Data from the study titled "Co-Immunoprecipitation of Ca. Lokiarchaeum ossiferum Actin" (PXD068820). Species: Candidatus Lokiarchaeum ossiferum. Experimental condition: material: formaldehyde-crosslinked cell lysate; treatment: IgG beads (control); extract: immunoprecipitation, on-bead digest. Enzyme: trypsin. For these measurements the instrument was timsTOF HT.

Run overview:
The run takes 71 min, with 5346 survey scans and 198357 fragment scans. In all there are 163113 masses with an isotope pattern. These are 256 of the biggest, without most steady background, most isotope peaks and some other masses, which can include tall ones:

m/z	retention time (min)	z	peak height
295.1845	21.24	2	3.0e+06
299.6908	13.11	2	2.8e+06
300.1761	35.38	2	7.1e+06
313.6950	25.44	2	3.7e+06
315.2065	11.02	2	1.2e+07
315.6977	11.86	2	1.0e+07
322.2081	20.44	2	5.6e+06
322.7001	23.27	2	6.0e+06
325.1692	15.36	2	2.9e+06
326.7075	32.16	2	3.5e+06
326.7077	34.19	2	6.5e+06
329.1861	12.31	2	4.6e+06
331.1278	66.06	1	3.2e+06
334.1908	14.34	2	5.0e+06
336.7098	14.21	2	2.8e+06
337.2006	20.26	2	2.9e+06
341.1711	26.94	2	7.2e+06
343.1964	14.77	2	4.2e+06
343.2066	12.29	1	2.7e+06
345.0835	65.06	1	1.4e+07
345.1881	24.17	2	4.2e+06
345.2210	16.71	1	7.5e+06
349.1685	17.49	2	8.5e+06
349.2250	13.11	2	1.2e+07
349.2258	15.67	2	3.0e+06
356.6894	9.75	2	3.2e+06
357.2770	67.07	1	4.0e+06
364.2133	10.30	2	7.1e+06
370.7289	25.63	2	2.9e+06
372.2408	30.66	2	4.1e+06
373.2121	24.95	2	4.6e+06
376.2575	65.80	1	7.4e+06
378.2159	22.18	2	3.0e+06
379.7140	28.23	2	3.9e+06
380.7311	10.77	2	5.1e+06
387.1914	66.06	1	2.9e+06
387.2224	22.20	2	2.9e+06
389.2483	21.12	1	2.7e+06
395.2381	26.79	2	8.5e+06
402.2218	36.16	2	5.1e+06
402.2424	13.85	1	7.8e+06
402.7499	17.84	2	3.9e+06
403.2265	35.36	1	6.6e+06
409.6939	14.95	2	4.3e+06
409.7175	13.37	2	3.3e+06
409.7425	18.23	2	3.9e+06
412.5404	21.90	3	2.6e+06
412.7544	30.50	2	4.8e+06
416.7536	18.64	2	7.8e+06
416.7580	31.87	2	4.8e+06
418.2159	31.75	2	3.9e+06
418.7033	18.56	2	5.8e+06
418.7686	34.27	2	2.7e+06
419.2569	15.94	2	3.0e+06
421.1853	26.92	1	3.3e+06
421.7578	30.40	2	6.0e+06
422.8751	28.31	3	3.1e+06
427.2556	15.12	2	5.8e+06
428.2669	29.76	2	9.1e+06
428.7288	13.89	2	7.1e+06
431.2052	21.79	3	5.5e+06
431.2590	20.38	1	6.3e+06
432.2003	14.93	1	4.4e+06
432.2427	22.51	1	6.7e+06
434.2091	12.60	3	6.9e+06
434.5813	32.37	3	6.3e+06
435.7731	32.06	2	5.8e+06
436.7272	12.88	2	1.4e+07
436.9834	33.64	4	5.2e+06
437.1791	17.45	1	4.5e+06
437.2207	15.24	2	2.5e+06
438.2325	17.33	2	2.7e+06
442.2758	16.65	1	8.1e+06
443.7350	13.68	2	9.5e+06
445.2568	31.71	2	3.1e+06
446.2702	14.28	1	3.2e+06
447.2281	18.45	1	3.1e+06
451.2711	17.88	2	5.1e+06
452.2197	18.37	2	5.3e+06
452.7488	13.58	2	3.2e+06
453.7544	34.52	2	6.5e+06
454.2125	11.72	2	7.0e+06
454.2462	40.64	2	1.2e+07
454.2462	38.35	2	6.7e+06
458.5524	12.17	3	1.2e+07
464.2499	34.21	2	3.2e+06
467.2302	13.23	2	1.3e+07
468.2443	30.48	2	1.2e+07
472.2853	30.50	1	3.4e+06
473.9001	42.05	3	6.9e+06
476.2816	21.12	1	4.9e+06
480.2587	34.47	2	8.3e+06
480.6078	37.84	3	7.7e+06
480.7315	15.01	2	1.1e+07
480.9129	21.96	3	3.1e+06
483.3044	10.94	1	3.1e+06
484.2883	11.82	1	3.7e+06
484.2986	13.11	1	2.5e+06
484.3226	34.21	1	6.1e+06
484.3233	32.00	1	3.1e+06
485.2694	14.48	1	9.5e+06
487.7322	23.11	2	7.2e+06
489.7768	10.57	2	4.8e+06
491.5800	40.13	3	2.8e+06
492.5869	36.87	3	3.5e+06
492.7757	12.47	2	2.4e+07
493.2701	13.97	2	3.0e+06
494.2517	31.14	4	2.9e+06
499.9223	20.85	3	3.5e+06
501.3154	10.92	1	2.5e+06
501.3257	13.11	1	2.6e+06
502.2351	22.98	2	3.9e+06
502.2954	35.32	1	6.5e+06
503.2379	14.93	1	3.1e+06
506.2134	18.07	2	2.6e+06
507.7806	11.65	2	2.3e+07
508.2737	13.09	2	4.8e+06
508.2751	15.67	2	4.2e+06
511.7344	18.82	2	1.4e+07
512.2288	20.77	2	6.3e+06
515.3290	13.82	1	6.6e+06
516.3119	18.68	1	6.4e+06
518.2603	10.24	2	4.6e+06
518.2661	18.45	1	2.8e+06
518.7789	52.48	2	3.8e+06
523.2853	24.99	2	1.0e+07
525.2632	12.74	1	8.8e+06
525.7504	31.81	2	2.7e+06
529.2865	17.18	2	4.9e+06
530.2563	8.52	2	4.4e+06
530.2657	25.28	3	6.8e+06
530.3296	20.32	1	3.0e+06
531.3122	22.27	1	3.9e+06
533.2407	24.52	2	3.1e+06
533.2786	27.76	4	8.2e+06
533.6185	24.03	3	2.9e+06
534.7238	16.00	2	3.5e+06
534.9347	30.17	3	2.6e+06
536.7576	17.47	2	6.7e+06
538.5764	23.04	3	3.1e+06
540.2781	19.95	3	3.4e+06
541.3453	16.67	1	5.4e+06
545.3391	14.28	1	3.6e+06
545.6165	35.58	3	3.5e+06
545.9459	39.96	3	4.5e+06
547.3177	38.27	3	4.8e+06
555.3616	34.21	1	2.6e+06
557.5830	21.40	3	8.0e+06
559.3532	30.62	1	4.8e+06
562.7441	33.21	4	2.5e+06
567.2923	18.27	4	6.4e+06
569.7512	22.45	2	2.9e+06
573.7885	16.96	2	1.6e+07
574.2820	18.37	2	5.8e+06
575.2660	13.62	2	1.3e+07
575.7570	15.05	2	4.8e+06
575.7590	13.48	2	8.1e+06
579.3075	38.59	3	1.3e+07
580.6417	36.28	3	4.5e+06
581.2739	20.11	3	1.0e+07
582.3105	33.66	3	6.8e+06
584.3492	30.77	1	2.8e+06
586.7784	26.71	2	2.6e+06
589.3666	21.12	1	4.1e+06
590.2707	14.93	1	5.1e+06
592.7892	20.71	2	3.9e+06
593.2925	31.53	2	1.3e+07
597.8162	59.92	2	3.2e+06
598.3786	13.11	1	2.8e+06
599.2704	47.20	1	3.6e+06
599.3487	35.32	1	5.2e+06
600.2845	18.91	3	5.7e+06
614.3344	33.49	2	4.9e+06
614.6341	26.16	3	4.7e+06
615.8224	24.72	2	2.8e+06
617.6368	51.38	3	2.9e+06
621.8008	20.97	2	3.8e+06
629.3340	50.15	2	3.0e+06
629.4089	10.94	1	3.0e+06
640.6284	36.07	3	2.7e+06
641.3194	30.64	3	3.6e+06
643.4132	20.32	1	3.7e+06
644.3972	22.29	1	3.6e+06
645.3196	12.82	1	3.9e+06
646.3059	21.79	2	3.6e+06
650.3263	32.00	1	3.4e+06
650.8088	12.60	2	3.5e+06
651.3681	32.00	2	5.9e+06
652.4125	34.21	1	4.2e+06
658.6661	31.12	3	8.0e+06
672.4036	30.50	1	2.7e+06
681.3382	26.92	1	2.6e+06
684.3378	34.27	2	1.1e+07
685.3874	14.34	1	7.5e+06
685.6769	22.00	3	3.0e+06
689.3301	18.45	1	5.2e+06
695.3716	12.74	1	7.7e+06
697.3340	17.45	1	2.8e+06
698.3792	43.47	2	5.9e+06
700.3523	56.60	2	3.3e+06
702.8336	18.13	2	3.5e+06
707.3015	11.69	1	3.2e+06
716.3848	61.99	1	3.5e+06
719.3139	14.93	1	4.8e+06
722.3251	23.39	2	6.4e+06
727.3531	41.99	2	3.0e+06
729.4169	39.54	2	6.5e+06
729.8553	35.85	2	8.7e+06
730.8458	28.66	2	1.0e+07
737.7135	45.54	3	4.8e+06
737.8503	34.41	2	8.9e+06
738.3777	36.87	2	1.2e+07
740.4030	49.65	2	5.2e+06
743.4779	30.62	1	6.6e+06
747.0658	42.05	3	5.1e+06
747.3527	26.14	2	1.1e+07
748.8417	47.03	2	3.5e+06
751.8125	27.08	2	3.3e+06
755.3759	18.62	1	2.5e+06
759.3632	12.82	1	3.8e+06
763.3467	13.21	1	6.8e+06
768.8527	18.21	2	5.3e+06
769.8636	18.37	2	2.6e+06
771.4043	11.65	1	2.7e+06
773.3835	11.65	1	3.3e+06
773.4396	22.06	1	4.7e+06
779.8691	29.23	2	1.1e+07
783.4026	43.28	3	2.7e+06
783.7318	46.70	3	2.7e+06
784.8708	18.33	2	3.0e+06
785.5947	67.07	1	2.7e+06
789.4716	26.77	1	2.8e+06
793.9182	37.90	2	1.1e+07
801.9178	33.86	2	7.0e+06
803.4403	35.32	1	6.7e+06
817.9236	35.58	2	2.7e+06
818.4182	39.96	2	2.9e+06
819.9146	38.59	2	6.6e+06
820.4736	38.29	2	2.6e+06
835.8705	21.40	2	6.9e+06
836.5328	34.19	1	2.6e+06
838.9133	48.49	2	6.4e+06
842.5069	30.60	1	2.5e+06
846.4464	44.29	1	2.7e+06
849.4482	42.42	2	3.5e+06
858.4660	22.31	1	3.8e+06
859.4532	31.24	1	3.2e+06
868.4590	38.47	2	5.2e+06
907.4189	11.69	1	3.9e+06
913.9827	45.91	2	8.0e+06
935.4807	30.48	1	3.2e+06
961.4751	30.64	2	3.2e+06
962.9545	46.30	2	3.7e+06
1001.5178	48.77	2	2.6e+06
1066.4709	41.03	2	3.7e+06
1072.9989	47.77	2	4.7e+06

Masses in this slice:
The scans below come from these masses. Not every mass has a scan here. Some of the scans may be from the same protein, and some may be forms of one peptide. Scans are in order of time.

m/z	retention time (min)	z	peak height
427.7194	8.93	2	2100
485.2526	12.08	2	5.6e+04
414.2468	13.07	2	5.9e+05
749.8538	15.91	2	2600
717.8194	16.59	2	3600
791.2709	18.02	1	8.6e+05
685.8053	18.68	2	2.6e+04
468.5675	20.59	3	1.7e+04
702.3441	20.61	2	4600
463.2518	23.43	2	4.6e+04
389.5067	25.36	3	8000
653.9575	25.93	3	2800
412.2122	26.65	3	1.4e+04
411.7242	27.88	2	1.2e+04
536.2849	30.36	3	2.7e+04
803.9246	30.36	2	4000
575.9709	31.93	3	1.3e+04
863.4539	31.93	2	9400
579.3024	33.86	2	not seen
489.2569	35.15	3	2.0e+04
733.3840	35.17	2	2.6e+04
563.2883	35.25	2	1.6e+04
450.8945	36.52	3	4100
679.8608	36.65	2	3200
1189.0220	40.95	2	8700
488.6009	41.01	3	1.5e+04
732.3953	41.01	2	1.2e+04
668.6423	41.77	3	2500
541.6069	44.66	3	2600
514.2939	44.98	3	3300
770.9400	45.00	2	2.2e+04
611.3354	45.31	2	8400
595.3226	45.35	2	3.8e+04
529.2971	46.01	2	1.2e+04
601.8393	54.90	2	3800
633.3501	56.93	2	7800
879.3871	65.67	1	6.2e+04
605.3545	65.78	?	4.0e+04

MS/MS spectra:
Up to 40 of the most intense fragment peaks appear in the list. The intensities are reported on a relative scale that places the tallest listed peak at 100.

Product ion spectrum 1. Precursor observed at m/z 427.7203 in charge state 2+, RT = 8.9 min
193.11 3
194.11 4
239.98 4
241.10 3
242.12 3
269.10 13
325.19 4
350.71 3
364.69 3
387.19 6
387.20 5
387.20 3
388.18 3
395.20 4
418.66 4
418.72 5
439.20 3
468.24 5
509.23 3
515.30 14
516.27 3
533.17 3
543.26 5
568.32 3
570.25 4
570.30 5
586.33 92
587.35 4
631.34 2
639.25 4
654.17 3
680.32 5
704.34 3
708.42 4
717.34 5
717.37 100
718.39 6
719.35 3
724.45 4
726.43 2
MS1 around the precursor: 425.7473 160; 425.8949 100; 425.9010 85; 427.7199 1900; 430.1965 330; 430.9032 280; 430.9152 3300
Candidate: HMAKPDR
Reliability: high
Protein: Ribonuclease PH (NEF87_002550, A0ABY6HS78)
Identified fragments: 269.10 -> b2+, 387.20 -> y3+, 418.72 -> prec-H2O++, 468.24 -> b4+, 515.30 -> y4+, 568.32 -> y5-H2O+, 586.33 -> y5+, 680.32 -> b6+, 717.37 -> y6+

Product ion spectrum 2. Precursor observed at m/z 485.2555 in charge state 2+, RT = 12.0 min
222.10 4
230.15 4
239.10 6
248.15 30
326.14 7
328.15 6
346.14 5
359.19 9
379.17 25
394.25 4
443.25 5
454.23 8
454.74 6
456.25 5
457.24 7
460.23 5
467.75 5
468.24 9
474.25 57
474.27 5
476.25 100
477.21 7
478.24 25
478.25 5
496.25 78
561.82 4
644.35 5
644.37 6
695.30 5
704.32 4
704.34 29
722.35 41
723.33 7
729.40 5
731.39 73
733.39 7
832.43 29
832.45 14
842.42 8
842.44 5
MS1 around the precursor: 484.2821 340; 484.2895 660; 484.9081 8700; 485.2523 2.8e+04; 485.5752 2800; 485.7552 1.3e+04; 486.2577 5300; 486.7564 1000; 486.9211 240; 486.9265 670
Candidate: HTSAVPETK
Reliability: high
Protein: Ribonuclease PH (NEF87_002550, A0ABY6HS78)
Identified fragments: 230.15 -> y2-H2O+, 326.14 -> b3+, 328.15 -> int. PET, 359.19 -> y3-H2O+, 379.17 -> b4-H2O+, 456.25 -> y4-H2O+, 474.25 -> y4+, 476.25 -> prec-H2O++, 478.24 -> b5-H2O+, 496.25 -> b5+, 644.37 -> y6+, 704.34 -> b7-H2O+, 722.35 -> b7+, 731.39 -> y7+, 832.43 -> y8+

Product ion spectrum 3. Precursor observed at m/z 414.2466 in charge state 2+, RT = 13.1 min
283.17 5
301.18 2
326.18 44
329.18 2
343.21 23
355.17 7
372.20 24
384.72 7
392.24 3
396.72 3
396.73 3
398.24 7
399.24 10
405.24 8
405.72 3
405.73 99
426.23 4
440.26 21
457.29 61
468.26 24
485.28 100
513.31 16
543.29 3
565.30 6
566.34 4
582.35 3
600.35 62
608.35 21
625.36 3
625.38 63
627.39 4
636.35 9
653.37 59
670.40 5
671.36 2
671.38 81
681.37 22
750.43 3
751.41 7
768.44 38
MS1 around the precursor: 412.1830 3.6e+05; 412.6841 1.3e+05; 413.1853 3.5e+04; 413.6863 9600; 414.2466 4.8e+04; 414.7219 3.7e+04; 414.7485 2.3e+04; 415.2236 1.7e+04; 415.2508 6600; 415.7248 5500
Candidate: RASGIPAR
Reliability: high
Protein: Transglutaminase-like domain-containing protein (NEF87_004650, A0ABY6HY62)
Identified fragments: 326.18 -> y3-NH3+, 343.21 -> y3+, 355.17 -> b4-NH3+, 372.20 -> b4+, 405.24 -> prec-H2O++, 405.73 -> prec-NH3++, 457.29 -> a5+, 468.26 -> b5-NH3+, 485.28 -> b5+, 513.31 -> y5+, 565.30 -> b6-NH3+, 600.35 -> y6+, 625.38 -> a7+, 636.35 -> b7-NH3+, 653.37 -> b7+, 671.38 -> y7+

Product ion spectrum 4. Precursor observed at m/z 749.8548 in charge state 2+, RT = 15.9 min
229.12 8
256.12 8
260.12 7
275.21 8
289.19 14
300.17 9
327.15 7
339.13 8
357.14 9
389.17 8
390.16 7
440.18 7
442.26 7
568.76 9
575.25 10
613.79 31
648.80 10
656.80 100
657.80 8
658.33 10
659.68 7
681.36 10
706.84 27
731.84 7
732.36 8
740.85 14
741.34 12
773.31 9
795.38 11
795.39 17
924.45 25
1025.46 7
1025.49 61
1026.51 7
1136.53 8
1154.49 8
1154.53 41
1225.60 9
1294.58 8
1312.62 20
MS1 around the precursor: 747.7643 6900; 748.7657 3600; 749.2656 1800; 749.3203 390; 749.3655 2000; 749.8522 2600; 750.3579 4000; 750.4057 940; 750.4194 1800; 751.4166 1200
Candidate: SVSAETENYNEKK
Reliability: high
Protein: Small ribosomal subunit protein uS2 (rps2, A0ABY6I038)
Identified fragments: 256.12 -> b3-H2O+, 275.21 -> y2+, 568.76 -> y9-H2O++, 656.80 -> y11++, 681.36 -> y5+, 740.85 -> prec-H2O++, 741.34 -> prec-NH3++, 795.39 -> y6+, 924.45 -> y7+, 1025.49 -> y8+, 1136.53 -> y9-H2O+, 1154.53 -> y9+, 1294.58 -> y11-H2O+, 1312.62 -> y11+

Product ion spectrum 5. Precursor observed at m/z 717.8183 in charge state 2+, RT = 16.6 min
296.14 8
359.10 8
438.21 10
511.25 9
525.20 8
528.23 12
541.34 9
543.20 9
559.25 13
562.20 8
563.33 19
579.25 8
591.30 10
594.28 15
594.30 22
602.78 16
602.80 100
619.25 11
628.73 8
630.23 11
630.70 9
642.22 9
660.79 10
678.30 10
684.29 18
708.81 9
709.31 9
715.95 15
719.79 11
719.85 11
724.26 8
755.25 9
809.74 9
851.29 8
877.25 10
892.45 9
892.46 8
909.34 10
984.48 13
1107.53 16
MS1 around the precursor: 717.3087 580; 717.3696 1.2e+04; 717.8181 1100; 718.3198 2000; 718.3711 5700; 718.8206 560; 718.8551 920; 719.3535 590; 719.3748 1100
Candidate: DDPSQSTNVSGEAK
Reliability: low
Identified fragments: 438.21 -> y9-NH3++, 525.20 -> b5-H2O+, 543.20 -> b5+, 594.28 -> y12-NH3++, 602.80 -> y12++, 630.23 -> b6+, 708.81 -> prec-H2O++, 709.31 -> prec-NH3++, 892.45 -> y9+, 1107.53 -> y11+

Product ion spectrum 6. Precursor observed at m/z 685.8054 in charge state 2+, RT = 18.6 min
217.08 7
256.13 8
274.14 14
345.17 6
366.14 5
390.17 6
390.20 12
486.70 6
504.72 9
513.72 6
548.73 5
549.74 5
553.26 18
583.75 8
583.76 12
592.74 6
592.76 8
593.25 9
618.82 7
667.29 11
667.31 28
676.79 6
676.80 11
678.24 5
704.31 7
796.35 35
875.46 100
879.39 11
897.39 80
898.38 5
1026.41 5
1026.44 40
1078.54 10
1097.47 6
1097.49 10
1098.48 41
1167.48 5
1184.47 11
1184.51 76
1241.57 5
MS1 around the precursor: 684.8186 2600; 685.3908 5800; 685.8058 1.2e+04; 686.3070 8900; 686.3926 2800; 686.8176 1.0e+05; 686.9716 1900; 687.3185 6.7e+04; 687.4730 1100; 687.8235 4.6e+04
Against scan 4, this peptide measures about 128.10 Da lighter. Shifted by that mass: that scan's y5+ to 553.26 (y4+ here), y6+ to 667.31 (y5+ here), y7+ to 796.35 (y6+ here), y8+ to 897.39 (y7+ here), y9+ to 1026.44 (y8+ here).
Candidate: SVSAETENYNEK
Reliability: high
Protein: Small ribosomal subunit protein uS2 (rps2, A0ABY6I038)
Identified fragments: 256.13 -> b3-H2O+, 274.14 -> b3+, 345.17 -> b4+, 390.20 -> y3+, 504.72 -> y8-H2O++, 513.72 -> y8++, 553.26 -> y4+, 583.76 -> y10-H2O++, 592.76 -> y10++, 667.31 -> y5+, 676.80 -> prec-H2O++, 704.31 -> b7+, 796.35 -> y6+, 879.39 -> y7-H2O+, 897.39 -> y7+, 1026.44 -> y8+, 1097.47 -> y9+, 1167.48 -> y10-NH3+, 1184.51 -> y10+

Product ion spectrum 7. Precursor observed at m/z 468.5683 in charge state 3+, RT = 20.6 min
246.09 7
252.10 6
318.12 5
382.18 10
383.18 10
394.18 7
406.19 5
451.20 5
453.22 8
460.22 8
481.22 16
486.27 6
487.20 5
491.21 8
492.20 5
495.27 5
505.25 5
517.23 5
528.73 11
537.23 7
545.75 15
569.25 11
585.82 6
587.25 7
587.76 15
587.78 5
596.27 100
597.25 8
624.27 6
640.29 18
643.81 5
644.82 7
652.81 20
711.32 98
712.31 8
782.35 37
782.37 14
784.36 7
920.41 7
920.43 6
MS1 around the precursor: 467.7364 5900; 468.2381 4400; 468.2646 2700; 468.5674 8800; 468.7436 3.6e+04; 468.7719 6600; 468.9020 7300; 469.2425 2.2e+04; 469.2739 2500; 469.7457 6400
Candidate: VITGNHAAAYAC[Carbamidomethyl]R
Reliability: high
Protein: Ketoisovalerate oxidoreductase subunit VorA (NEF87_002289, A0ABY6HU73)
Identified fragments: 318.12 -> y2-NH3+, 406.19 -> y3+, 460.22 -> y8++, 517.23 -> y9++, 537.23 -> y10-NH3++, 545.75 -> y10++, 569.25 -> y4+, 587.25 -> y11-H2O++, 587.76 -> y11-NH3++, 596.27 -> y11++, 640.29 -> y5+, 643.81 -> y12-H2O++, 652.81 -> y12++, 711.32 -> y6+, 782.37 -> y7+

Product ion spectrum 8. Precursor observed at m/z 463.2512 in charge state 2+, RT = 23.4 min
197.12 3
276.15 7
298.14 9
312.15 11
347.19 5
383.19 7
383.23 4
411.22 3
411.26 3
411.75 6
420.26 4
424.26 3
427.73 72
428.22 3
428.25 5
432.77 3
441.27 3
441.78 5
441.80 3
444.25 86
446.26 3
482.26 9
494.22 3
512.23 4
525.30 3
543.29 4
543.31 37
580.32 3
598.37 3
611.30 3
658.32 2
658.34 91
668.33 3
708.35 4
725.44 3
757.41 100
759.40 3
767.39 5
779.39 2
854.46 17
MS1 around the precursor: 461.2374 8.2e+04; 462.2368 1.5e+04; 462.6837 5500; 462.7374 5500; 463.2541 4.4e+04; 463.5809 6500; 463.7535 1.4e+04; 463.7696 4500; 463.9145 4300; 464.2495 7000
Candidate: APVDVPAEK
Reliability: high
Protein: Ribonuclease PH (NEF87_002550, A0ABY6HS78)
Identified fragments: 276.15 -> y2+, 298.14 -> int. PAE, 347.19 -> y3+, 383.19 -> b4+, 411.22 -> int. PVDV, 427.73 -> y8++, 444.25 -> y4+, 482.26 -> b5+, 525.30 -> y5-H2O+, 543.31 -> y5+, 658.34 -> y6+, 757.41 -> y7+, 779.39 -> b8+, 854.46 -> y8+

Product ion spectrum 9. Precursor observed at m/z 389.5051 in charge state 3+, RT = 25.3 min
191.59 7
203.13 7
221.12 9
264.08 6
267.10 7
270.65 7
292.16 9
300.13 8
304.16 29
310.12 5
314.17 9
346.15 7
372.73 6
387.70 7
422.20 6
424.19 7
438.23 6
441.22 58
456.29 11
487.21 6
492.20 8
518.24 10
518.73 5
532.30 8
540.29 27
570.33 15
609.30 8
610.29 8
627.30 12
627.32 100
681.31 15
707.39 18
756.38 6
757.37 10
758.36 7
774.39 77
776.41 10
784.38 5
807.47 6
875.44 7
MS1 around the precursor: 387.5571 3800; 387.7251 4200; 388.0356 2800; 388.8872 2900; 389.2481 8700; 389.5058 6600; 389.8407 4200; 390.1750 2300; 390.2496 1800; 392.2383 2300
Candidate: MC[Carbamidomethyl]TFSVHER
Reliability: high
Protein: Ribonuclease PH (NEF87_002550, A0ABY6HS78)
Identified fragments: 264.08 -> a2+, 270.65 -> y4++, 304.16 -> y2+, 314.17 -> y5++, 387.70 -> y6++, 424.19 -> y3-NH3+, 441.22 -> y3+, 518.24 -> y8++, 540.29 -> y4+, 610.29 -> y5-NH3+, 627.32 -> y5+, 756.38 -> y6-H2O+, 757.37 -> y6-NH3+, 774.39 -> y6+, 875.44 -> y7+

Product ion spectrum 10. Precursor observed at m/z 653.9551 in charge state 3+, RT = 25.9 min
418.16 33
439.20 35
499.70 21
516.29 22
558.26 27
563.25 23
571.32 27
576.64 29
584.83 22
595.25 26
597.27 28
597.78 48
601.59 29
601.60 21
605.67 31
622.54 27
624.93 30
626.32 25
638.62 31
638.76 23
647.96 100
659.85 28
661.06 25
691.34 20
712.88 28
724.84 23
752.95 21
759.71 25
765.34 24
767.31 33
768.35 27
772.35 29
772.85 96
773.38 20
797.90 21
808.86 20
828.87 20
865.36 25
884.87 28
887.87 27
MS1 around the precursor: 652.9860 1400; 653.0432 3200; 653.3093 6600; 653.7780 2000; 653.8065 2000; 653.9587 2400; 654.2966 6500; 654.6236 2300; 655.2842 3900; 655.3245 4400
Candidate: GTEEPHDPVC[Carbamidomethyl]FKEDGSR
Reliability: fairly high
Protein: Ribonuclease PH (NEF87_002550, A0ABY6HS78)
Identified fragments: 563.25 -> y5+, 597.78 -> y10++, 647.96 -> prec-H2O+++, 691.34 -> y6+, 772.35 -> y13++, 884.87 -> b16-NH3++

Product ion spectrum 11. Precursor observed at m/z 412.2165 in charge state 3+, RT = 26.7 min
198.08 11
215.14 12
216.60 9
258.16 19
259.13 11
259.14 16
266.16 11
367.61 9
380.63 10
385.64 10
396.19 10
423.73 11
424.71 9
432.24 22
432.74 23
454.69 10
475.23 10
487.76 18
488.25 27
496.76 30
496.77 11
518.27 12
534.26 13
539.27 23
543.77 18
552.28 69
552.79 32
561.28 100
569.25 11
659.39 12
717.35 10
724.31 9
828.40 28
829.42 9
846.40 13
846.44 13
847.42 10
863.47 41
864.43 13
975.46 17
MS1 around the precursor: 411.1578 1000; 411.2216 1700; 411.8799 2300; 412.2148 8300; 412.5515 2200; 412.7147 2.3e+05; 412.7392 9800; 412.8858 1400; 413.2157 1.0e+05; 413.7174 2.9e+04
Candidate: LEEGFNRIEK
Reliability: high
Protein: Aromatic-amino-acid aminotransferase 2 (NEF87_002444, A0ABY6HUD6)
Identified fragments: 215.14 -> a2+, 259.13 -> y2-NH3+, 423.73 -> y7-NH3++, 432.24 -> y7++, 432.74 -> y7++ 13C, 487.76 -> y8-H2O++, 488.25 -> y8-NH3++, 496.76 -> y8++, 552.28 -> y9-H2O++, 561.28 -> y9++, 659.39 -> y5+, 828.40 -> b7-H2O+, 846.40 -> b7+, 846.44 -> y7-NH3+, 863.47 -> y7+

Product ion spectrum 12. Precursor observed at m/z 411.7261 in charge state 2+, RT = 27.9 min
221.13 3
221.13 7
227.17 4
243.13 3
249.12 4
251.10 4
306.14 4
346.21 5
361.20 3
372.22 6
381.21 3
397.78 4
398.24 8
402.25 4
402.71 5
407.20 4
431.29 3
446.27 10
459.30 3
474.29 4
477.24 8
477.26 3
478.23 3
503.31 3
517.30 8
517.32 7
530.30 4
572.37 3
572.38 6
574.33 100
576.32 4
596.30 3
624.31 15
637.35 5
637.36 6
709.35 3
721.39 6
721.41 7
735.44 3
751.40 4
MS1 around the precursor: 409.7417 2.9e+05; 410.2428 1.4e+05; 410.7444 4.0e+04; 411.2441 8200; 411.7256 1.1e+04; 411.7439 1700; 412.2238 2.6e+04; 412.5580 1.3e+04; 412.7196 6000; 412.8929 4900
Candidate: TFGATGLR
Reliability: high
Protein: Aromatic-amino-acid aminotransferase 2 (NEF87_002444, A0ABY6HUD6)
Identified fragments: 221.13 -> a2+, 249.12 -> b2+, 306.14 -> b3+, 361.20 -> y7++, 446.27 -> y4+, 478.23 -> b5+, 517.30 -> y5+, 574.33 -> y6+, 721.41 -> y7+

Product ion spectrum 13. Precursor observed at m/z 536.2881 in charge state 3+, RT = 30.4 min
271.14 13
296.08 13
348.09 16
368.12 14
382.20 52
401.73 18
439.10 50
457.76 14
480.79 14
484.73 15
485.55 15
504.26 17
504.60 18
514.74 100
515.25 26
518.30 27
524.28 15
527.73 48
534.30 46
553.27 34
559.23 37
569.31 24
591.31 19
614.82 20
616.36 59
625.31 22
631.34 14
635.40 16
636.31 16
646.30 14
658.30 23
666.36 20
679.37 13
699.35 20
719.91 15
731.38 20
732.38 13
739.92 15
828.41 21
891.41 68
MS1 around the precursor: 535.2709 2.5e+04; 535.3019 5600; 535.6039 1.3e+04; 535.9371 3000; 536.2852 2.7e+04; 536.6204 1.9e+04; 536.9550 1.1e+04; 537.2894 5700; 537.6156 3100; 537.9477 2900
Candidate: NRPGQLIAVVC[Carbamidomethyl]HDK
Reliability: fairly high
Protein: Pyridinium-3,5-bisthiocarboxylic acid mononucleotide nickel insertion protein (NEF87_003659, A0ABY6HXU3)
Identified fragments: 553.27 -> b5+, 559.23 -> y4+, 658.30 -> y5+, 666.36 -> b6+, 828.41 -> y7+

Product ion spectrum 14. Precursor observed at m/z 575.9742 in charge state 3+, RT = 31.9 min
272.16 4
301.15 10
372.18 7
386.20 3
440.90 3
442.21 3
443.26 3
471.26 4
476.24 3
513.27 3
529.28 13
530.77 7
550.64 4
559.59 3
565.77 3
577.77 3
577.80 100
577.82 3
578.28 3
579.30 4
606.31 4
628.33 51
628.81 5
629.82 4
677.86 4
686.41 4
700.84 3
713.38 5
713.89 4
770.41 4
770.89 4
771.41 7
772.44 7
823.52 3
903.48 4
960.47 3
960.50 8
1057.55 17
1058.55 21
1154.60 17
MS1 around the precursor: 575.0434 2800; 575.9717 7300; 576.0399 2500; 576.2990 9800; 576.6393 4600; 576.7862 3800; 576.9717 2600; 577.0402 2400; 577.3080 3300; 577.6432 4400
Candidate: SVNAVTPPGMSVRPEGK
Reliability: high
Protein: Ketoisovalerate oxidoreductase subunit VorA (NEF87_002289, A0ABY6HU73)
Identified fragments: 272.16 -> int. AVT, 301.15 -> b3+, 372.18 -> b4+, 386.20 -> int. NAVT, 443.26 -> a5+, 471.26 -> b5+, 529.28 -> y10++, 577.80 -> y11++, 628.33 -> y12++, 677.86 -> y13++, 713.38 -> y14++, 770.41 -> y15++, 772.44 -> y7+, 903.48 -> y8+, 960.50 -> y9+, 1057.55 -> y10+, 1058.55 -> y10+ 13C, 1154.60 -> y11+

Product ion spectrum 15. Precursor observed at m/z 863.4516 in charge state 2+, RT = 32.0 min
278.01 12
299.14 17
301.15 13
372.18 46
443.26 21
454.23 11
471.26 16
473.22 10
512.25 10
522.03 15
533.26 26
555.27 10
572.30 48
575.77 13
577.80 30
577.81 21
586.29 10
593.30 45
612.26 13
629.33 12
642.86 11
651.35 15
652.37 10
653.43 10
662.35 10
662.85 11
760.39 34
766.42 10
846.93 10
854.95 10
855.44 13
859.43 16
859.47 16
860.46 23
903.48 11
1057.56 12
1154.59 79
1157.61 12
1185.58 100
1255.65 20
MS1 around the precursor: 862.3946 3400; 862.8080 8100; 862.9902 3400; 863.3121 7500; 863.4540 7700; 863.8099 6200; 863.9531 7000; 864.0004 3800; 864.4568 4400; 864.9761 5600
The same neutral mass as scan 14, in a different charge state and at about the same time. The peaks in common include that scan's b3+, b4+, b5+, y8+, y10+, y11+ and y11++.
Candidate: SVNAVTPPGMSVRPEGK
Reliability: fairly high
Protein: Ketoisovalerate oxidoreductase subunit VorA (NEF87_002289, A0ABY6HU73)
Identified fragments: 301.15 -> b3+, 372.18 -> b4+, 443.26 -> a5+, 454.23 -> b5-NH3+, 471.26 -> b5+, 555.27 -> b6-NH3+, 572.30 -> b6+, 577.81 -> y11++, 651.35 -> b7-H2O+, 766.42 -> b8+, 854.95 -> prec-NH3++, 903.48 -> y8+, 1057.56 -> y10+, 1154.59 -> y11+, 1255.65 -> y12+

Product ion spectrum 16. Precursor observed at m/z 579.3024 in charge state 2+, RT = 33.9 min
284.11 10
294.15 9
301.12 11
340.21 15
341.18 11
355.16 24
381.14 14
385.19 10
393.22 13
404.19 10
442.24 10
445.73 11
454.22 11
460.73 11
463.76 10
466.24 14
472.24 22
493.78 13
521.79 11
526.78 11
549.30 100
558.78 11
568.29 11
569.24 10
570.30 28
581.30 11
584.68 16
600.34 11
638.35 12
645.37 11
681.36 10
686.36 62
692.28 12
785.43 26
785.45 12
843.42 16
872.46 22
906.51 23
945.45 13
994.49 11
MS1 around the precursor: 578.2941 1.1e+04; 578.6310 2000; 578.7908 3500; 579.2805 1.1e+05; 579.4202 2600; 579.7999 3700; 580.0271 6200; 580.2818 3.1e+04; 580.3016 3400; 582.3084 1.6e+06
Candidate: DGLSVHPFSAK
Reliability: high
Protein: Pyridinium-3,5-bisthiocarboxylic acid mononucleotide nickel insertion protein (NEF87_003659, A0ABY6HXU3)
Identified fragments: 355.16 -> b4-H2O+, 393.22 -> y7++, 454.22 -> b5-H2O+, 472.24 -> b5+, 521.79 -> y10++, 549.30 -> y5+, 570.30 -> prec-H2O++, 686.36 -> y6+, 785.43 -> y7+, 872.46 -> y8+

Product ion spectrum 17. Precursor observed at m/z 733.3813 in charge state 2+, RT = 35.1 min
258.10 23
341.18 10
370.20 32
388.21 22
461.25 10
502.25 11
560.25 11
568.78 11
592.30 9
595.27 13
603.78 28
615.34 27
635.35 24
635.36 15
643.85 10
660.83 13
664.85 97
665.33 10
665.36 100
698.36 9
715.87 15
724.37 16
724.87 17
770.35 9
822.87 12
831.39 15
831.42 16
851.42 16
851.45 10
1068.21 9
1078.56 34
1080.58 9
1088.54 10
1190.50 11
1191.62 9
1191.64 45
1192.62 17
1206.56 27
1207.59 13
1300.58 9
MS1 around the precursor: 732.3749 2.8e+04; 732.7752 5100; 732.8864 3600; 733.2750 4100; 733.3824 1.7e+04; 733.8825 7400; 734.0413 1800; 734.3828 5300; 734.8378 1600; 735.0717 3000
Candidate: HHINLTDFNNIK
Reliability: high
Protein: Ketoisovalerate oxidoreductase subunit VorA (NEF87_002289, A0ABY6HU73)
Identified fragments: 370.20 -> b3-H2O+, 388.21 -> b3+, 502.25 -> b4+, 595.27 -> b10-NH3++, 603.78 -> b10++, 615.34 -> b5+, 635.35 -> y5+, 664.85 -> y11++, 665.36 -> y11++ 13C, 698.36 -> b6-H2O+, 724.37 -> prec-H2O++, 724.87 -> prec-NH3++, 831.42 -> b7+, 851.42 -> y7+, 1078.56 -> y9+, 1191.64 -> y10+, 1206.56 -> b10+

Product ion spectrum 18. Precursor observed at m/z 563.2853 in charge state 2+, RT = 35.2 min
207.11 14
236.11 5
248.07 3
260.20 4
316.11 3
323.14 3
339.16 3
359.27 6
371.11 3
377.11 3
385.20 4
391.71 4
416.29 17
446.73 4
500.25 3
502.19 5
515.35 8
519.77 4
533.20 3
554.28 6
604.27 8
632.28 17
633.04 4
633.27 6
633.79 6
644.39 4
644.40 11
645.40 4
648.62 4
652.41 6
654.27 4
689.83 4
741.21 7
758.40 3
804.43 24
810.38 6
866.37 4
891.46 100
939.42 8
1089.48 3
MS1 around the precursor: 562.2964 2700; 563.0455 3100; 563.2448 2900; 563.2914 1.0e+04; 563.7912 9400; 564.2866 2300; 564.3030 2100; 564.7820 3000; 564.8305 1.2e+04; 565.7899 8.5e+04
Candidate: SFSC[Carbamidomethyl]EVGVIK
Reliability: high
Protein: Ribonuclease PH (NEF87_002550, A0ABY6HS78)
Identified fragments: 207.11 -> a2+, 248.07 -> int. SC[Carbamidomethyl], 260.20 -> y2+, 359.27 -> y3+, 416.29 -> y4+, 515.35 -> y5+, 519.77 -> y9++, 554.28 -> prec-H2O++, 644.40 -> y6+, 804.43 -> y7+, 866.37 -> b8+, 891.46 -> y8+

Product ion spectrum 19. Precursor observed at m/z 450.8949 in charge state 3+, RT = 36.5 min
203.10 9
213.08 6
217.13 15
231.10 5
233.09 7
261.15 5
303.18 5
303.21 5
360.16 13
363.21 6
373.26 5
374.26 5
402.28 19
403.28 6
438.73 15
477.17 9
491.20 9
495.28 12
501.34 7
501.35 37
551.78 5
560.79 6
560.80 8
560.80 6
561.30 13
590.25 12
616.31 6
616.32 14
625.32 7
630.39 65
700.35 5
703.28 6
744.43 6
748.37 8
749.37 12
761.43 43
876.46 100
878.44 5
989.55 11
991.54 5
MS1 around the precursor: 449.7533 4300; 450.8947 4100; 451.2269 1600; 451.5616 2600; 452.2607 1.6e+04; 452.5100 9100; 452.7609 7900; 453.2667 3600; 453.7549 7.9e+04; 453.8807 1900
Candidate: TEMLDMEVVRK
Reliability: high
Protein: Serine hydroxymethyltransferase (glyA, A0ABY6HW69)
Identified fragments: 203.10 -> a2+, 213.08 -> b2-H2O+, 231.10 -> b2+, 303.21 -> y2+, 360.16 -> int. MLD, 402.28 -> y3+, 438.73 -> y7++, 491.20 -> int. MLDM, 495.28 -> y8++, 501.35 -> y4+, 560.80 -> y9++, 590.25 -> b5+, 616.31 -> y10-H2O++, 625.32 -> y10++, 630.39 -> y5+, 703.28 -> b6-H2O+, 761.43 -> y6+, 876.46 -> y7+, 989.55 -> y8+

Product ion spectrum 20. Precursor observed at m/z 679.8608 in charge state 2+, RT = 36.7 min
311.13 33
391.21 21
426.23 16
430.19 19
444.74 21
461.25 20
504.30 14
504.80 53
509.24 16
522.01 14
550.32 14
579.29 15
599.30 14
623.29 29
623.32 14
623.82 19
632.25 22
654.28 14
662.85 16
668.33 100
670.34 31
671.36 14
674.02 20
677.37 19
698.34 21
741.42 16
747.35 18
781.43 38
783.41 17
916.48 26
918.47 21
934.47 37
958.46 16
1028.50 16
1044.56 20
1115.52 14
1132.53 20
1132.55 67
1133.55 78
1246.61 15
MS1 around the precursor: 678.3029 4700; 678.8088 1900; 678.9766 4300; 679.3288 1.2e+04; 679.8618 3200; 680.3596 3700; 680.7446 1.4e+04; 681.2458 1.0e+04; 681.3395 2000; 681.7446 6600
Candidate: ILSEANIDINEK
Reliability: fairly high
Protein: Flavin-dependent thymidylate synthase (thyX, A0ABY6HSG3)
Identified fragments: 623.32 -> y11++, 623.82 -> y11++ 13C, 671.36 -> prec-NH3++, 741.42 -> b7+, 916.48 -> y8+, 1028.50 -> y9-NH3+, 1115.52 -> y10-NH3+, 1132.55 -> y10+, 1133.55 -> y10+ 13C

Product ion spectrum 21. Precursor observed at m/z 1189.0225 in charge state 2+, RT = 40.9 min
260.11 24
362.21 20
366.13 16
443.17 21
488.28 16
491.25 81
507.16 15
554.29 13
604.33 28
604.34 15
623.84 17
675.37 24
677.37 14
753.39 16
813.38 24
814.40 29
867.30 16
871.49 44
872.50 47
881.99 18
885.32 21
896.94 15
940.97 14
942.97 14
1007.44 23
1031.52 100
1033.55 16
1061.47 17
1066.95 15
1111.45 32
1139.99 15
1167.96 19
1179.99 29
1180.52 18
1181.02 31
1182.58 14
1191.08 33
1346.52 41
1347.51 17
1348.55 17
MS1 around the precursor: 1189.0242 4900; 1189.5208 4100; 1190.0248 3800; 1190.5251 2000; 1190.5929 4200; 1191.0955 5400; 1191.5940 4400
Candidate: VC[Carbamidomethyl]YNC[Carbamidomethyl]STC[Carbamidomethyl]STIC[Carbamidomethyl]PVALETGGK
Reliability: fairly high
Protein: 4Fe-4S ferredoxin-type domain-containing protein (NEF87_003526, A0ABY6HV20)
Identified fragments: 260.11 -> b2+, 362.21 -> y4+, 491.25 -> y5+, 604.33 -> y6+, 675.37 -> y7+, 867.30 -> b7-H2O+, 871.49 -> y9+, 872.50 -> y9+ 13C, 885.32 -> b7+, 1031.52 -> y10+, 1180.52 -> prec-NH3++, 1181.02 -> prec-NH3++ 13C, 1346.52 -> b11+

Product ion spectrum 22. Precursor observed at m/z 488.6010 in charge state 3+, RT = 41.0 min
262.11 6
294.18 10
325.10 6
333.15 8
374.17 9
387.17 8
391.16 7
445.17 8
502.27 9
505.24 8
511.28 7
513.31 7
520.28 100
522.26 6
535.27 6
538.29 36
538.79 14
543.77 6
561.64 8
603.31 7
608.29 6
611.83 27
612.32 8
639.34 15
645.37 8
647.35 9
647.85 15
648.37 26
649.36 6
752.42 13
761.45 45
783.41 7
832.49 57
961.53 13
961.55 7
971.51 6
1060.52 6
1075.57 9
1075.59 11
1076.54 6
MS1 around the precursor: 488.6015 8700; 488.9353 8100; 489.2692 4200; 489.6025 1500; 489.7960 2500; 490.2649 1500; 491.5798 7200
Candidate: AVAFNEALKPEFK
Reliability: high
Protein: Serine hydroxymethyltransferase (glyA, A0ABY6HW69)
Identified fragments: 294.18 -> y2+, 374.17 -> int. PEF, 391.16 -> int. FNE, 502.27 -> y4-H2O+, 520.28 -> y4+, 538.29 -> y9++, 603.31 -> y10-NH3++, 611.83 -> y10++, 647.35 -> y11++, 648.37 -> y5+, 761.45 -> y6+, 832.49 -> y7+, 961.53 -> y8+, 1075.59 -> y9+

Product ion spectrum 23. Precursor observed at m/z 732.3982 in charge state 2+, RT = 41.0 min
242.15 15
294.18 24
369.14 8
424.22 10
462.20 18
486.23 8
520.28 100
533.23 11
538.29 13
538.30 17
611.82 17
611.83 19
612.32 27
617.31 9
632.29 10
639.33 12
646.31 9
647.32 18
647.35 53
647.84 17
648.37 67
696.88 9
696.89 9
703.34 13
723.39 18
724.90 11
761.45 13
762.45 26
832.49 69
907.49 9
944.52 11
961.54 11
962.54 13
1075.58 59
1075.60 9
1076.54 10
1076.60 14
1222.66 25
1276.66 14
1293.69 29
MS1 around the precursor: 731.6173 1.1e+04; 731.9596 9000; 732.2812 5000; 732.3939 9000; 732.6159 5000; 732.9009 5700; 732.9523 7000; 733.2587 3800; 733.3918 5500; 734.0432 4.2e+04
The same neutral mass as scan 22, in a different charge state and at about the same time. Recurring here: scan 22's y5+, y6+, y7+, y8+, y9+, y9++, y10++ and y11++.
Candidate: AVAFNEALKPEFK
Reliability: high
Protein: Serine hydroxymethyltransferase (glyA, A0ABY6HW69)
Identified fragments: 242.15 -> b3+, 294.18 -> y2+, 462.20 -> int. AFNE, 486.23 -> b5-NH3+, 520.28 -> y4+, 538.29 -> y9++, 611.83 -> y10++, 632.29 -> b6+, 647.35 -> y11++, 648.37 -> y5+, 696.88 -> y12++, 703.34 -> b7+, 723.39 -> prec-H2O++, 761.45 -> y6+, 832.49 -> y7+, 944.52 -> b9+, 961.54 -> y8+, 962.54 -> y8+ 13C, 1075.58 -> y9+, 1222.66 -> y10+, 1276.66 -> y11-NH3+, 1293.69 -> y11+

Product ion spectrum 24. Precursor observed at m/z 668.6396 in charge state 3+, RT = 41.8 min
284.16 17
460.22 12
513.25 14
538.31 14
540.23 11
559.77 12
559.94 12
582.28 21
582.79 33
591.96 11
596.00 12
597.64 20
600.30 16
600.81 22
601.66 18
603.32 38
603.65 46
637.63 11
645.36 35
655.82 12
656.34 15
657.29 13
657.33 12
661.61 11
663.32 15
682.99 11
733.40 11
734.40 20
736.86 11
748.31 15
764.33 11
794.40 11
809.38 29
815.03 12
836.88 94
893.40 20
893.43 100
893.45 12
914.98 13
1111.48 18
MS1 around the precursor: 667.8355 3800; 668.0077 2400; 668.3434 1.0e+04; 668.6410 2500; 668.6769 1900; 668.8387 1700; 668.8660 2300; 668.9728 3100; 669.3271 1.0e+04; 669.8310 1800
Candidate: SMIGAAGHDDGVC[Carbamidomethyl]TWTGIR
Reliability: low
Protein: M18 family aminopeptidase 1 (NEF87_002467, A0ABY6HTI5), if the peptide is right
Identified fragments: 460.22 -> b5+, 513.25 -> b6-H2O+, 733.40 -> y6+, 764.33 -> y14-NH3++, 836.88 -> y16++, 893.43 -> y7+, 1111.48 -> b12+

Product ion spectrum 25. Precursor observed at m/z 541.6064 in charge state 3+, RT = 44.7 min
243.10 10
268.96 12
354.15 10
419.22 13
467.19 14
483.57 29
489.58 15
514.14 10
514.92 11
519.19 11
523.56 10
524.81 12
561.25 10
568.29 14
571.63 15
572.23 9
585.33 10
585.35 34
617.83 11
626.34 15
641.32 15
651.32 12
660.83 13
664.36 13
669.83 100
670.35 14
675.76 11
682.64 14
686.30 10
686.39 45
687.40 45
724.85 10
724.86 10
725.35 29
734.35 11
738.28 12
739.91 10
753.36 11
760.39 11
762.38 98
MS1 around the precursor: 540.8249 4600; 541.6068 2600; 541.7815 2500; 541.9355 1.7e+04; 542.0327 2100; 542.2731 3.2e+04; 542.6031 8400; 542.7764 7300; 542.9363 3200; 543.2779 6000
Candidate: VGQGFFDWTQGRPK
Reliability: fairly high
Protein: Fatty acid oxidation complex subunit alpha (NEF87_005038, A0ABY6HZE6)
Identified fragments: 467.19 -> int. GFFD, 489.58 -> y12+++, 585.35 -> y5+, 641.32 -> y10++, 660.83 -> y11-H2O++, 669.83 -> y11++, 686.39 -> y6+, 724.86 -> y12-H2O++, 725.35 -> y12-NH3++, 753.36 -> y13-H2O++, 762.38 -> y13++

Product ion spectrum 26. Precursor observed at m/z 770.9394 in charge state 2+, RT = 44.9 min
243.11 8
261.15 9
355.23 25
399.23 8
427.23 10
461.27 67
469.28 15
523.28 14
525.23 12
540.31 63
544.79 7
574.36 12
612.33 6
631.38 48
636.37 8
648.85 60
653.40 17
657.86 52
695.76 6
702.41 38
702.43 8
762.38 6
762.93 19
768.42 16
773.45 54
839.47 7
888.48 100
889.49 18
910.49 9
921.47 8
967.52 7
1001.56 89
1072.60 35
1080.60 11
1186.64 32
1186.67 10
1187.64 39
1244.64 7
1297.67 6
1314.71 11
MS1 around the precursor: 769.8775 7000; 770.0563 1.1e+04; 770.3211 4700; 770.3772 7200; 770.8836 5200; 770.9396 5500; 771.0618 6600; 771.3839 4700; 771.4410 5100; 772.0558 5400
Candidate: LIQNALDAAGITVNK
Reliability: high
Protein: Serine hydroxymethyltransferase (glyA, A0ABY6HW69)
Identified fragments: 243.11 -> int. QN, 261.15 -> y2+, 355.23 -> b3+, 427.23 -> int. IQNA, 461.27 -> y4+, 469.28 -> b4+, 523.28 -> b5-NH3+, 540.31 -> b5+, 574.36 -> y5+, 631.38 -> y6+, 636.37 -> b6-NH3+, 648.85 -> y13-H2O++, 653.40 -> b6+, 657.86 -> y13++, 702.41 -> y7+, 768.42 -> b7+, 773.45 -> y8+, 839.47 -> b8+, 888.48 -> y9+, 910.49 -> b9+, 967.52 -> b10+, 1001.56 -> y10+, 1072.60 -> y11+, 1080.60 -> b11+, 1186.64 -> y12+, 1187.64 -> y12+ 13C, 1297.67 -> y13-NH3+, 1314.71 -> y13+

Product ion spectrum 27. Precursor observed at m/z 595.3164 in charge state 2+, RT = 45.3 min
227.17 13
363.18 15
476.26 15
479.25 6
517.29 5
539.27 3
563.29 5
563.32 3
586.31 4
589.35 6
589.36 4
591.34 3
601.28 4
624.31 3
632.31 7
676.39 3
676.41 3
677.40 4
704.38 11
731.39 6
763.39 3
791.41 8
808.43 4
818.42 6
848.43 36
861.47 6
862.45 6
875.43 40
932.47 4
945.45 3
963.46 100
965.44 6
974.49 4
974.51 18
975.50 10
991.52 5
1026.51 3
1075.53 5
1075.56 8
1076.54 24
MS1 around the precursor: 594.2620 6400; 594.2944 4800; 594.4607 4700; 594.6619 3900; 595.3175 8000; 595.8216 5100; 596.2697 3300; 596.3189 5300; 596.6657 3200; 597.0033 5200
Candidate: ILDGSDLIMGR
Reliability: high
Protein: Large ribosomal subunit protein uL13 (rpl13, A0ABY6HZ83)
Identified fragments: 227.17 -> b2+, 363.18 -> y3+, 476.26 -> y4+, 586.31 -> prec-H2O++, 589.35 -> y5+, 601.28 -> b6+, 704.38 -> y6+, 791.41 -> y7+, 848.43 -> y8+, 945.45 -> y9-H2O+, 963.46 -> y9+, 1076.54 -> y10+

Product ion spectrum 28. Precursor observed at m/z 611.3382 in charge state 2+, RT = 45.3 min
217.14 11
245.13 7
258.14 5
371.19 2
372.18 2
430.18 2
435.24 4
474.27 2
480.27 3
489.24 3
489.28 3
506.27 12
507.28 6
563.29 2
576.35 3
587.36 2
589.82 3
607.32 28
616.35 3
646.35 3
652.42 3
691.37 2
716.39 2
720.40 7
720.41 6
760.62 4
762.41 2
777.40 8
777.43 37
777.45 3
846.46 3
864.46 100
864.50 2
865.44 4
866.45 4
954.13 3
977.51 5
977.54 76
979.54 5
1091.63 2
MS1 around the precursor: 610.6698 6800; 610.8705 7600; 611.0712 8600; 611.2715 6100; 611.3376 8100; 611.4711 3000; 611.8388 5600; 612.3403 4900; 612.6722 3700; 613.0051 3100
Candidate: MIISGLTAYPR
Reliability: high
Protein: Serine hydroxymethyltransferase (glyA, A0ABY6HW69)
Identified fragments: 217.14 -> a2+, 245.13 -> b2+, 258.14 -> int. ISG, 435.24 -> y3+, 480.27 -> y9-H2O++, 489.24 -> y4-NH3+, 489.28 -> y9++, 506.27 -> y4+, 607.32 -> y5+, 716.39 -> b7+, 720.40 -> y6+, 777.43 -> y7+, 846.46 -> y8-H2O+, 864.46 -> y8+, 977.54 -> y9+

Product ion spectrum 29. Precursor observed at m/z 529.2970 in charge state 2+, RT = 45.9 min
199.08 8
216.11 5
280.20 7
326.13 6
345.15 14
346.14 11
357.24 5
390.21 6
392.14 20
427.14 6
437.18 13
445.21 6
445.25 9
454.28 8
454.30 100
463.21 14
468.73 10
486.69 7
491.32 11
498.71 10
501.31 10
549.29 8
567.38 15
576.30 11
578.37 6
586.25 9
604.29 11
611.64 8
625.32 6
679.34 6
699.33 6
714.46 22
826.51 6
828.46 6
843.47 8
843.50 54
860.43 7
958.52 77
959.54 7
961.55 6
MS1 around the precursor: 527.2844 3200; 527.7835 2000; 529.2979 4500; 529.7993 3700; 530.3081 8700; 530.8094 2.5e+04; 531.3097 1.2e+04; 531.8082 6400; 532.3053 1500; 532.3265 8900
Candidate: VDEFLPPLK
Reliability: high
Protein: Ketoisovalerate oxidoreductase subunit VorA (NEF87_002289, A0ABY6HU73)
Identified fragments: 326.13 -> b3-H2O+, 357.24 -> y3+, 392.14 -> int. DEF, 454.30 -> y4+, 567.38 -> y5+, 576.30 -> a5+, 604.29 -> b5+, 714.46 -> y6+, 843.50 -> y7+, 958.52 -> y8+

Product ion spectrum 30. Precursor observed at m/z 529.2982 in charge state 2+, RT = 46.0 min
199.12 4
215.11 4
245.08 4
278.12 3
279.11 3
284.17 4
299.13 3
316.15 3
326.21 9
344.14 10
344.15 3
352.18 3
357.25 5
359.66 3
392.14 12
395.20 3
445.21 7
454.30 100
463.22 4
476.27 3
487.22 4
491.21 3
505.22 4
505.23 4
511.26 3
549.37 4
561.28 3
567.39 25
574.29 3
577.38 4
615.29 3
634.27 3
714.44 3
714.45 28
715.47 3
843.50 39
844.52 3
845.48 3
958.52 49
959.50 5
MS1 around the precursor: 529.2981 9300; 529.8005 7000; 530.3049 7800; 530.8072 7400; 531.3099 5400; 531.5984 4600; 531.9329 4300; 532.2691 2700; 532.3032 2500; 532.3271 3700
The same precursor as scan 29 and at about the same time. The peaks in common include that scan's y3+, y4+, y5+, y6+, y7+ and y8+.
Candidate: VDEFLPPLK
Reliability: high
Protein: Ketoisovalerate oxidoreductase subunit VorA (NEF87_002289, A0ABY6HU73)
Identified fragments: 245.08 -> int. DE, 316.15 -> a3+, 344.15 -> b3+, 357.25 -> y3+, 392.14 -> int. DEF, 454.30 -> y4+, 463.22 -> a4+, 491.21 -> b4+, 505.23 -> int. DEFL, 567.39 -> y5+, 714.45 -> y6+, 843.50 -> y7+, 958.52 -> y8+

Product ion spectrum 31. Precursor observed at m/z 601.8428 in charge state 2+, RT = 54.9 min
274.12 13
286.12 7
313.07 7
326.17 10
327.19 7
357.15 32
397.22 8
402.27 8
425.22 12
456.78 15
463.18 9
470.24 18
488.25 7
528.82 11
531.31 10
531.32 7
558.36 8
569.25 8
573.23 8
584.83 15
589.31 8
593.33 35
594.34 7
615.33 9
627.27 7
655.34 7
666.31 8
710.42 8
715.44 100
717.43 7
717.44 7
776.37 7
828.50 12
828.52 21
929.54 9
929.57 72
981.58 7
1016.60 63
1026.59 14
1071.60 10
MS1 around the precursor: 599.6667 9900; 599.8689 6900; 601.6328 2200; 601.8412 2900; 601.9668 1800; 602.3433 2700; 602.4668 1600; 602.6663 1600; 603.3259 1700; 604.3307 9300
Candidate: WSTLLAELAAK
Reliability: high
Protein: Fatty acid oxidation complex subunit alpha (NEF87_005038, A0ABY6HZE6)
Identified fragments: 274.12 -> b2+, 357.15 -> b3-H2O+, 402.27 -> y4+, 456.78 -> y9-NH3++, 470.24 -> b4-H2O+, 488.25 -> b4+, 531.31 -> y5+, 593.33 -> prec-NH3++, 715.44 -> y7+, 828.52 -> y8+, 929.57 -> y9+, 1016.60 -> y10+

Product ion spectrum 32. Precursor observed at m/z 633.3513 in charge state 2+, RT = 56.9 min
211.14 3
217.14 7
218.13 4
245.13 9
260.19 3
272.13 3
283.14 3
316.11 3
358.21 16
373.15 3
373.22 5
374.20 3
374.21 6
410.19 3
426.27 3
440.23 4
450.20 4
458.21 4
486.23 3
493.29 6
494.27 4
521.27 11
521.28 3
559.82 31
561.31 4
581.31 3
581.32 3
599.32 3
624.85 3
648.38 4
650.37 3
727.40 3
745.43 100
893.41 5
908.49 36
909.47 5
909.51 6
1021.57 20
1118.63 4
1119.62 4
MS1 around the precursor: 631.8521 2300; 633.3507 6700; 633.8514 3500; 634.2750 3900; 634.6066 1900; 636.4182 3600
Candidate: FPLYPGMSILK
Reliability: high
Protein: Serine hydroxymethyltransferase (glyA, A0ABY6HW69)
Identified fragments: 211.14 -> int. PL, 217.14 -> a2+, 245.13 -> b2+, 260.19 -> y2+, 358.21 -> b3+, 373.22 -> y7++, 374.21 -> int. PLY, 521.28 -> b4+, 559.82 -> y10++, 599.32 -> int. PGMSIL, 648.38 -> y6+, 745.43 -> y7+, 893.41 -> b8+, 908.49 -> y8+, 1021.57 -> y9+, 1118.63 -> y10+

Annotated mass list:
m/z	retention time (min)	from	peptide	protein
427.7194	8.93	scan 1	HMAKPDR	Ribonuclease PH (A0ABY6HS78)
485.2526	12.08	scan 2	HTSAVPETK	Ribonuclease PH (A0ABY6HS78)
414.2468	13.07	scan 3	RASGIPAR	Transglutaminase-like domain-containing protein (A0ABY6HY62)
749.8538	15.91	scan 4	SVSAETENYNEKK	rps2
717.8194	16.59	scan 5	DDPSQSTNVSGEAK (only a guess)	-
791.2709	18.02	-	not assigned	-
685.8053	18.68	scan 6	SVSAETENYNEK	rps2
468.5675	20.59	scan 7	VITGNHAAAYAC[Carbamidomethyl]R	Ketoisovalerate oxidoreductase subunit VorA (A0ABY6HU73)
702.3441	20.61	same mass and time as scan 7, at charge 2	VITGNHAAAYAC[Carbamidomethyl]R	Ketoisovalerate oxidoreductase subunit VorA (A0ABY6HU73)
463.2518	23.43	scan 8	APVDVPAEK	Ribonuclease PH (A0ABY6HS78)
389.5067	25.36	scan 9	MC[Carbamidomethyl]TFSVHER	Ribonuclease PH (A0ABY6HS78)
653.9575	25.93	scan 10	GTEEPHDPVC[Carbamidomethyl]FKEDGSR	Ribonuclease PH (A0ABY6HS78)
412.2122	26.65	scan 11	LEEGFNRIEK	Aromatic-amino-acid aminotransferase 2 (A0ABY6HUD6)
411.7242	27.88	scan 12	TFGATGLR	Aromatic-amino-acid aminotransferase 2 (A0ABY6HUD6)
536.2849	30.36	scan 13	NRPGQLIAVVC[Carbamidomethyl]HDK	Pyridinium-3,5-bisthiocarboxylic acid mononucleotide nickel insertion protein (A0ABY6HXU3)
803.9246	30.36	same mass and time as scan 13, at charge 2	NRPGQLIAVVC[Carbamidomethyl]HDK	Pyridinium-3,5-bisthiocarboxylic acid mononucleotide nickel insertion protein (A0ABY6HXU3)
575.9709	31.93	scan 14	SVNAVTPPGMSVRPEGK	Ketoisovalerate oxidoreductase subunit VorA (A0ABY6HU73)
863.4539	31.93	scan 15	SVNAVTPPGMSVRPEGK	Ketoisovalerate oxidoreductase subunit VorA (A0ABY6HU73)
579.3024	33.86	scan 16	DGLSVHPFSAK	Pyridinium-3,5-bisthiocarboxylic acid mononucleotide nickel insertion protein (A0ABY6HXU3)
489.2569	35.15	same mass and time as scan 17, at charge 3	HHINLTDFNNIK	Ketoisovalerate oxidoreductase subunit VorA (A0ABY6HU73)
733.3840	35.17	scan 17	HHINLTDFNNIK	Ketoisovalerate oxidoreductase subunit VorA (A0ABY6HU73)
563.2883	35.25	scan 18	SFSC[Carbamidomethyl]EVGVIK	Ribonuclease PH (A0ABY6HS78)
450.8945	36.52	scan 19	TEMLDMEVVRK	glyA
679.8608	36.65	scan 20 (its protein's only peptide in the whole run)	ILSEANIDINEK	thyX (rests on one peptide)
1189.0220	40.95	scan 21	VC[Carbamidomethyl]YNC[Carbamidomethyl]STC[Carbamidomethyl]STIC[Carbamidomethyl]PVALETGGK	4Fe-4S ferredoxin-type domain-containing protein (A0ABY6HV20)
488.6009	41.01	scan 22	AVAFNEALKPEFK	glyA
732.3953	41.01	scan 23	AVAFNEALKPEFK	glyA
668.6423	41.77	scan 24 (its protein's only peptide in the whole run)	SMIGAAGHDDGVC[Carbamidomethyl]TWTGIR (uncertain)	M18 family aminopeptidase 1 (A0ABY6HTI5), if the peptide is right (rests on one peptide)
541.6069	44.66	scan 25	VGQGFFDWTQGRPK	Fatty acid oxidation complex subunit alpha (A0ABY6HZE6)
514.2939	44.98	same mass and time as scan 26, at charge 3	LIQNALDAAGITVNK	glyA
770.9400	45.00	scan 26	LIQNALDAAGITVNK	glyA
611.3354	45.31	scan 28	MIISGLTAYPR	glyA
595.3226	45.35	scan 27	ILDGSDLIMGR	rpl13
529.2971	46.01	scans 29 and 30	VDEFLPPLK	Ketoisovalerate oxidoreductase subunit VorA (A0ABY6HU73)
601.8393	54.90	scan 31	WSTLLAELAAK	Fatty acid oxidation complex subunit alpha (A0ABY6HZE6)
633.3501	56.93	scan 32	FPLYPGMSILK	glyA
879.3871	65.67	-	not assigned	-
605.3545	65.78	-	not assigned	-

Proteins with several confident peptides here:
- Scans 1, 2, 8, 9, 10 and 18: 6 peptides of Ribonuclease PH (NEF87_002550, A0ABY6HS78). These scans cover residues 6-22, 33-42, 71-77, 86-94, 260-268 and 281-289 of its 322 residues.
- Scans 4 and 6: 2 peptides of Small ribosomal subunit protein uS2 (rps2, A0ABY6I038). These scans cover residues 234-246 of its 252 residues.
- Scans 7, 14, 15, 17, 29 and 30: 4 peptides of Ketoisovalerate oxidoreductase subunit VorA (NEF87_002289, A0ABY6HU73). These scans cover residues 6-18 and 188-225 of its 417 residues.
- Scans 11 and 12: 2 peptides of Aromatic-amino-acid aminotransferase 2 (NEF87_002444, A0ABY6HUD6). These scans cover residues 234-241 and 372-381 of its 389 residues.
- Scans 13 and 16: 2 peptides of Pyridinium-3,5-bisthiocarboxylic acid mononucleotide nickel insertion protein (NEF87_003659, A0ABY6HXU3). These scans cover residues 127-137 and 366-379 of its 470 residues.
- Scans 19, 22, 23, 26, 28 and 32: 5 peptides of Serine hydroxymethyltransferase (glyA, A0ABY6HW69). These scans cover residues 150-160, 169-179, 284-296, 345-359 and 426-436 of its 436 residues.
- Scans 25 and 31: 2 peptides of Fatty acid oxidation complex subunit alpha (NEF87_005038, A0ABY6HZE6). These scans cover residues 283-296 and 358-368 of its 389 residues.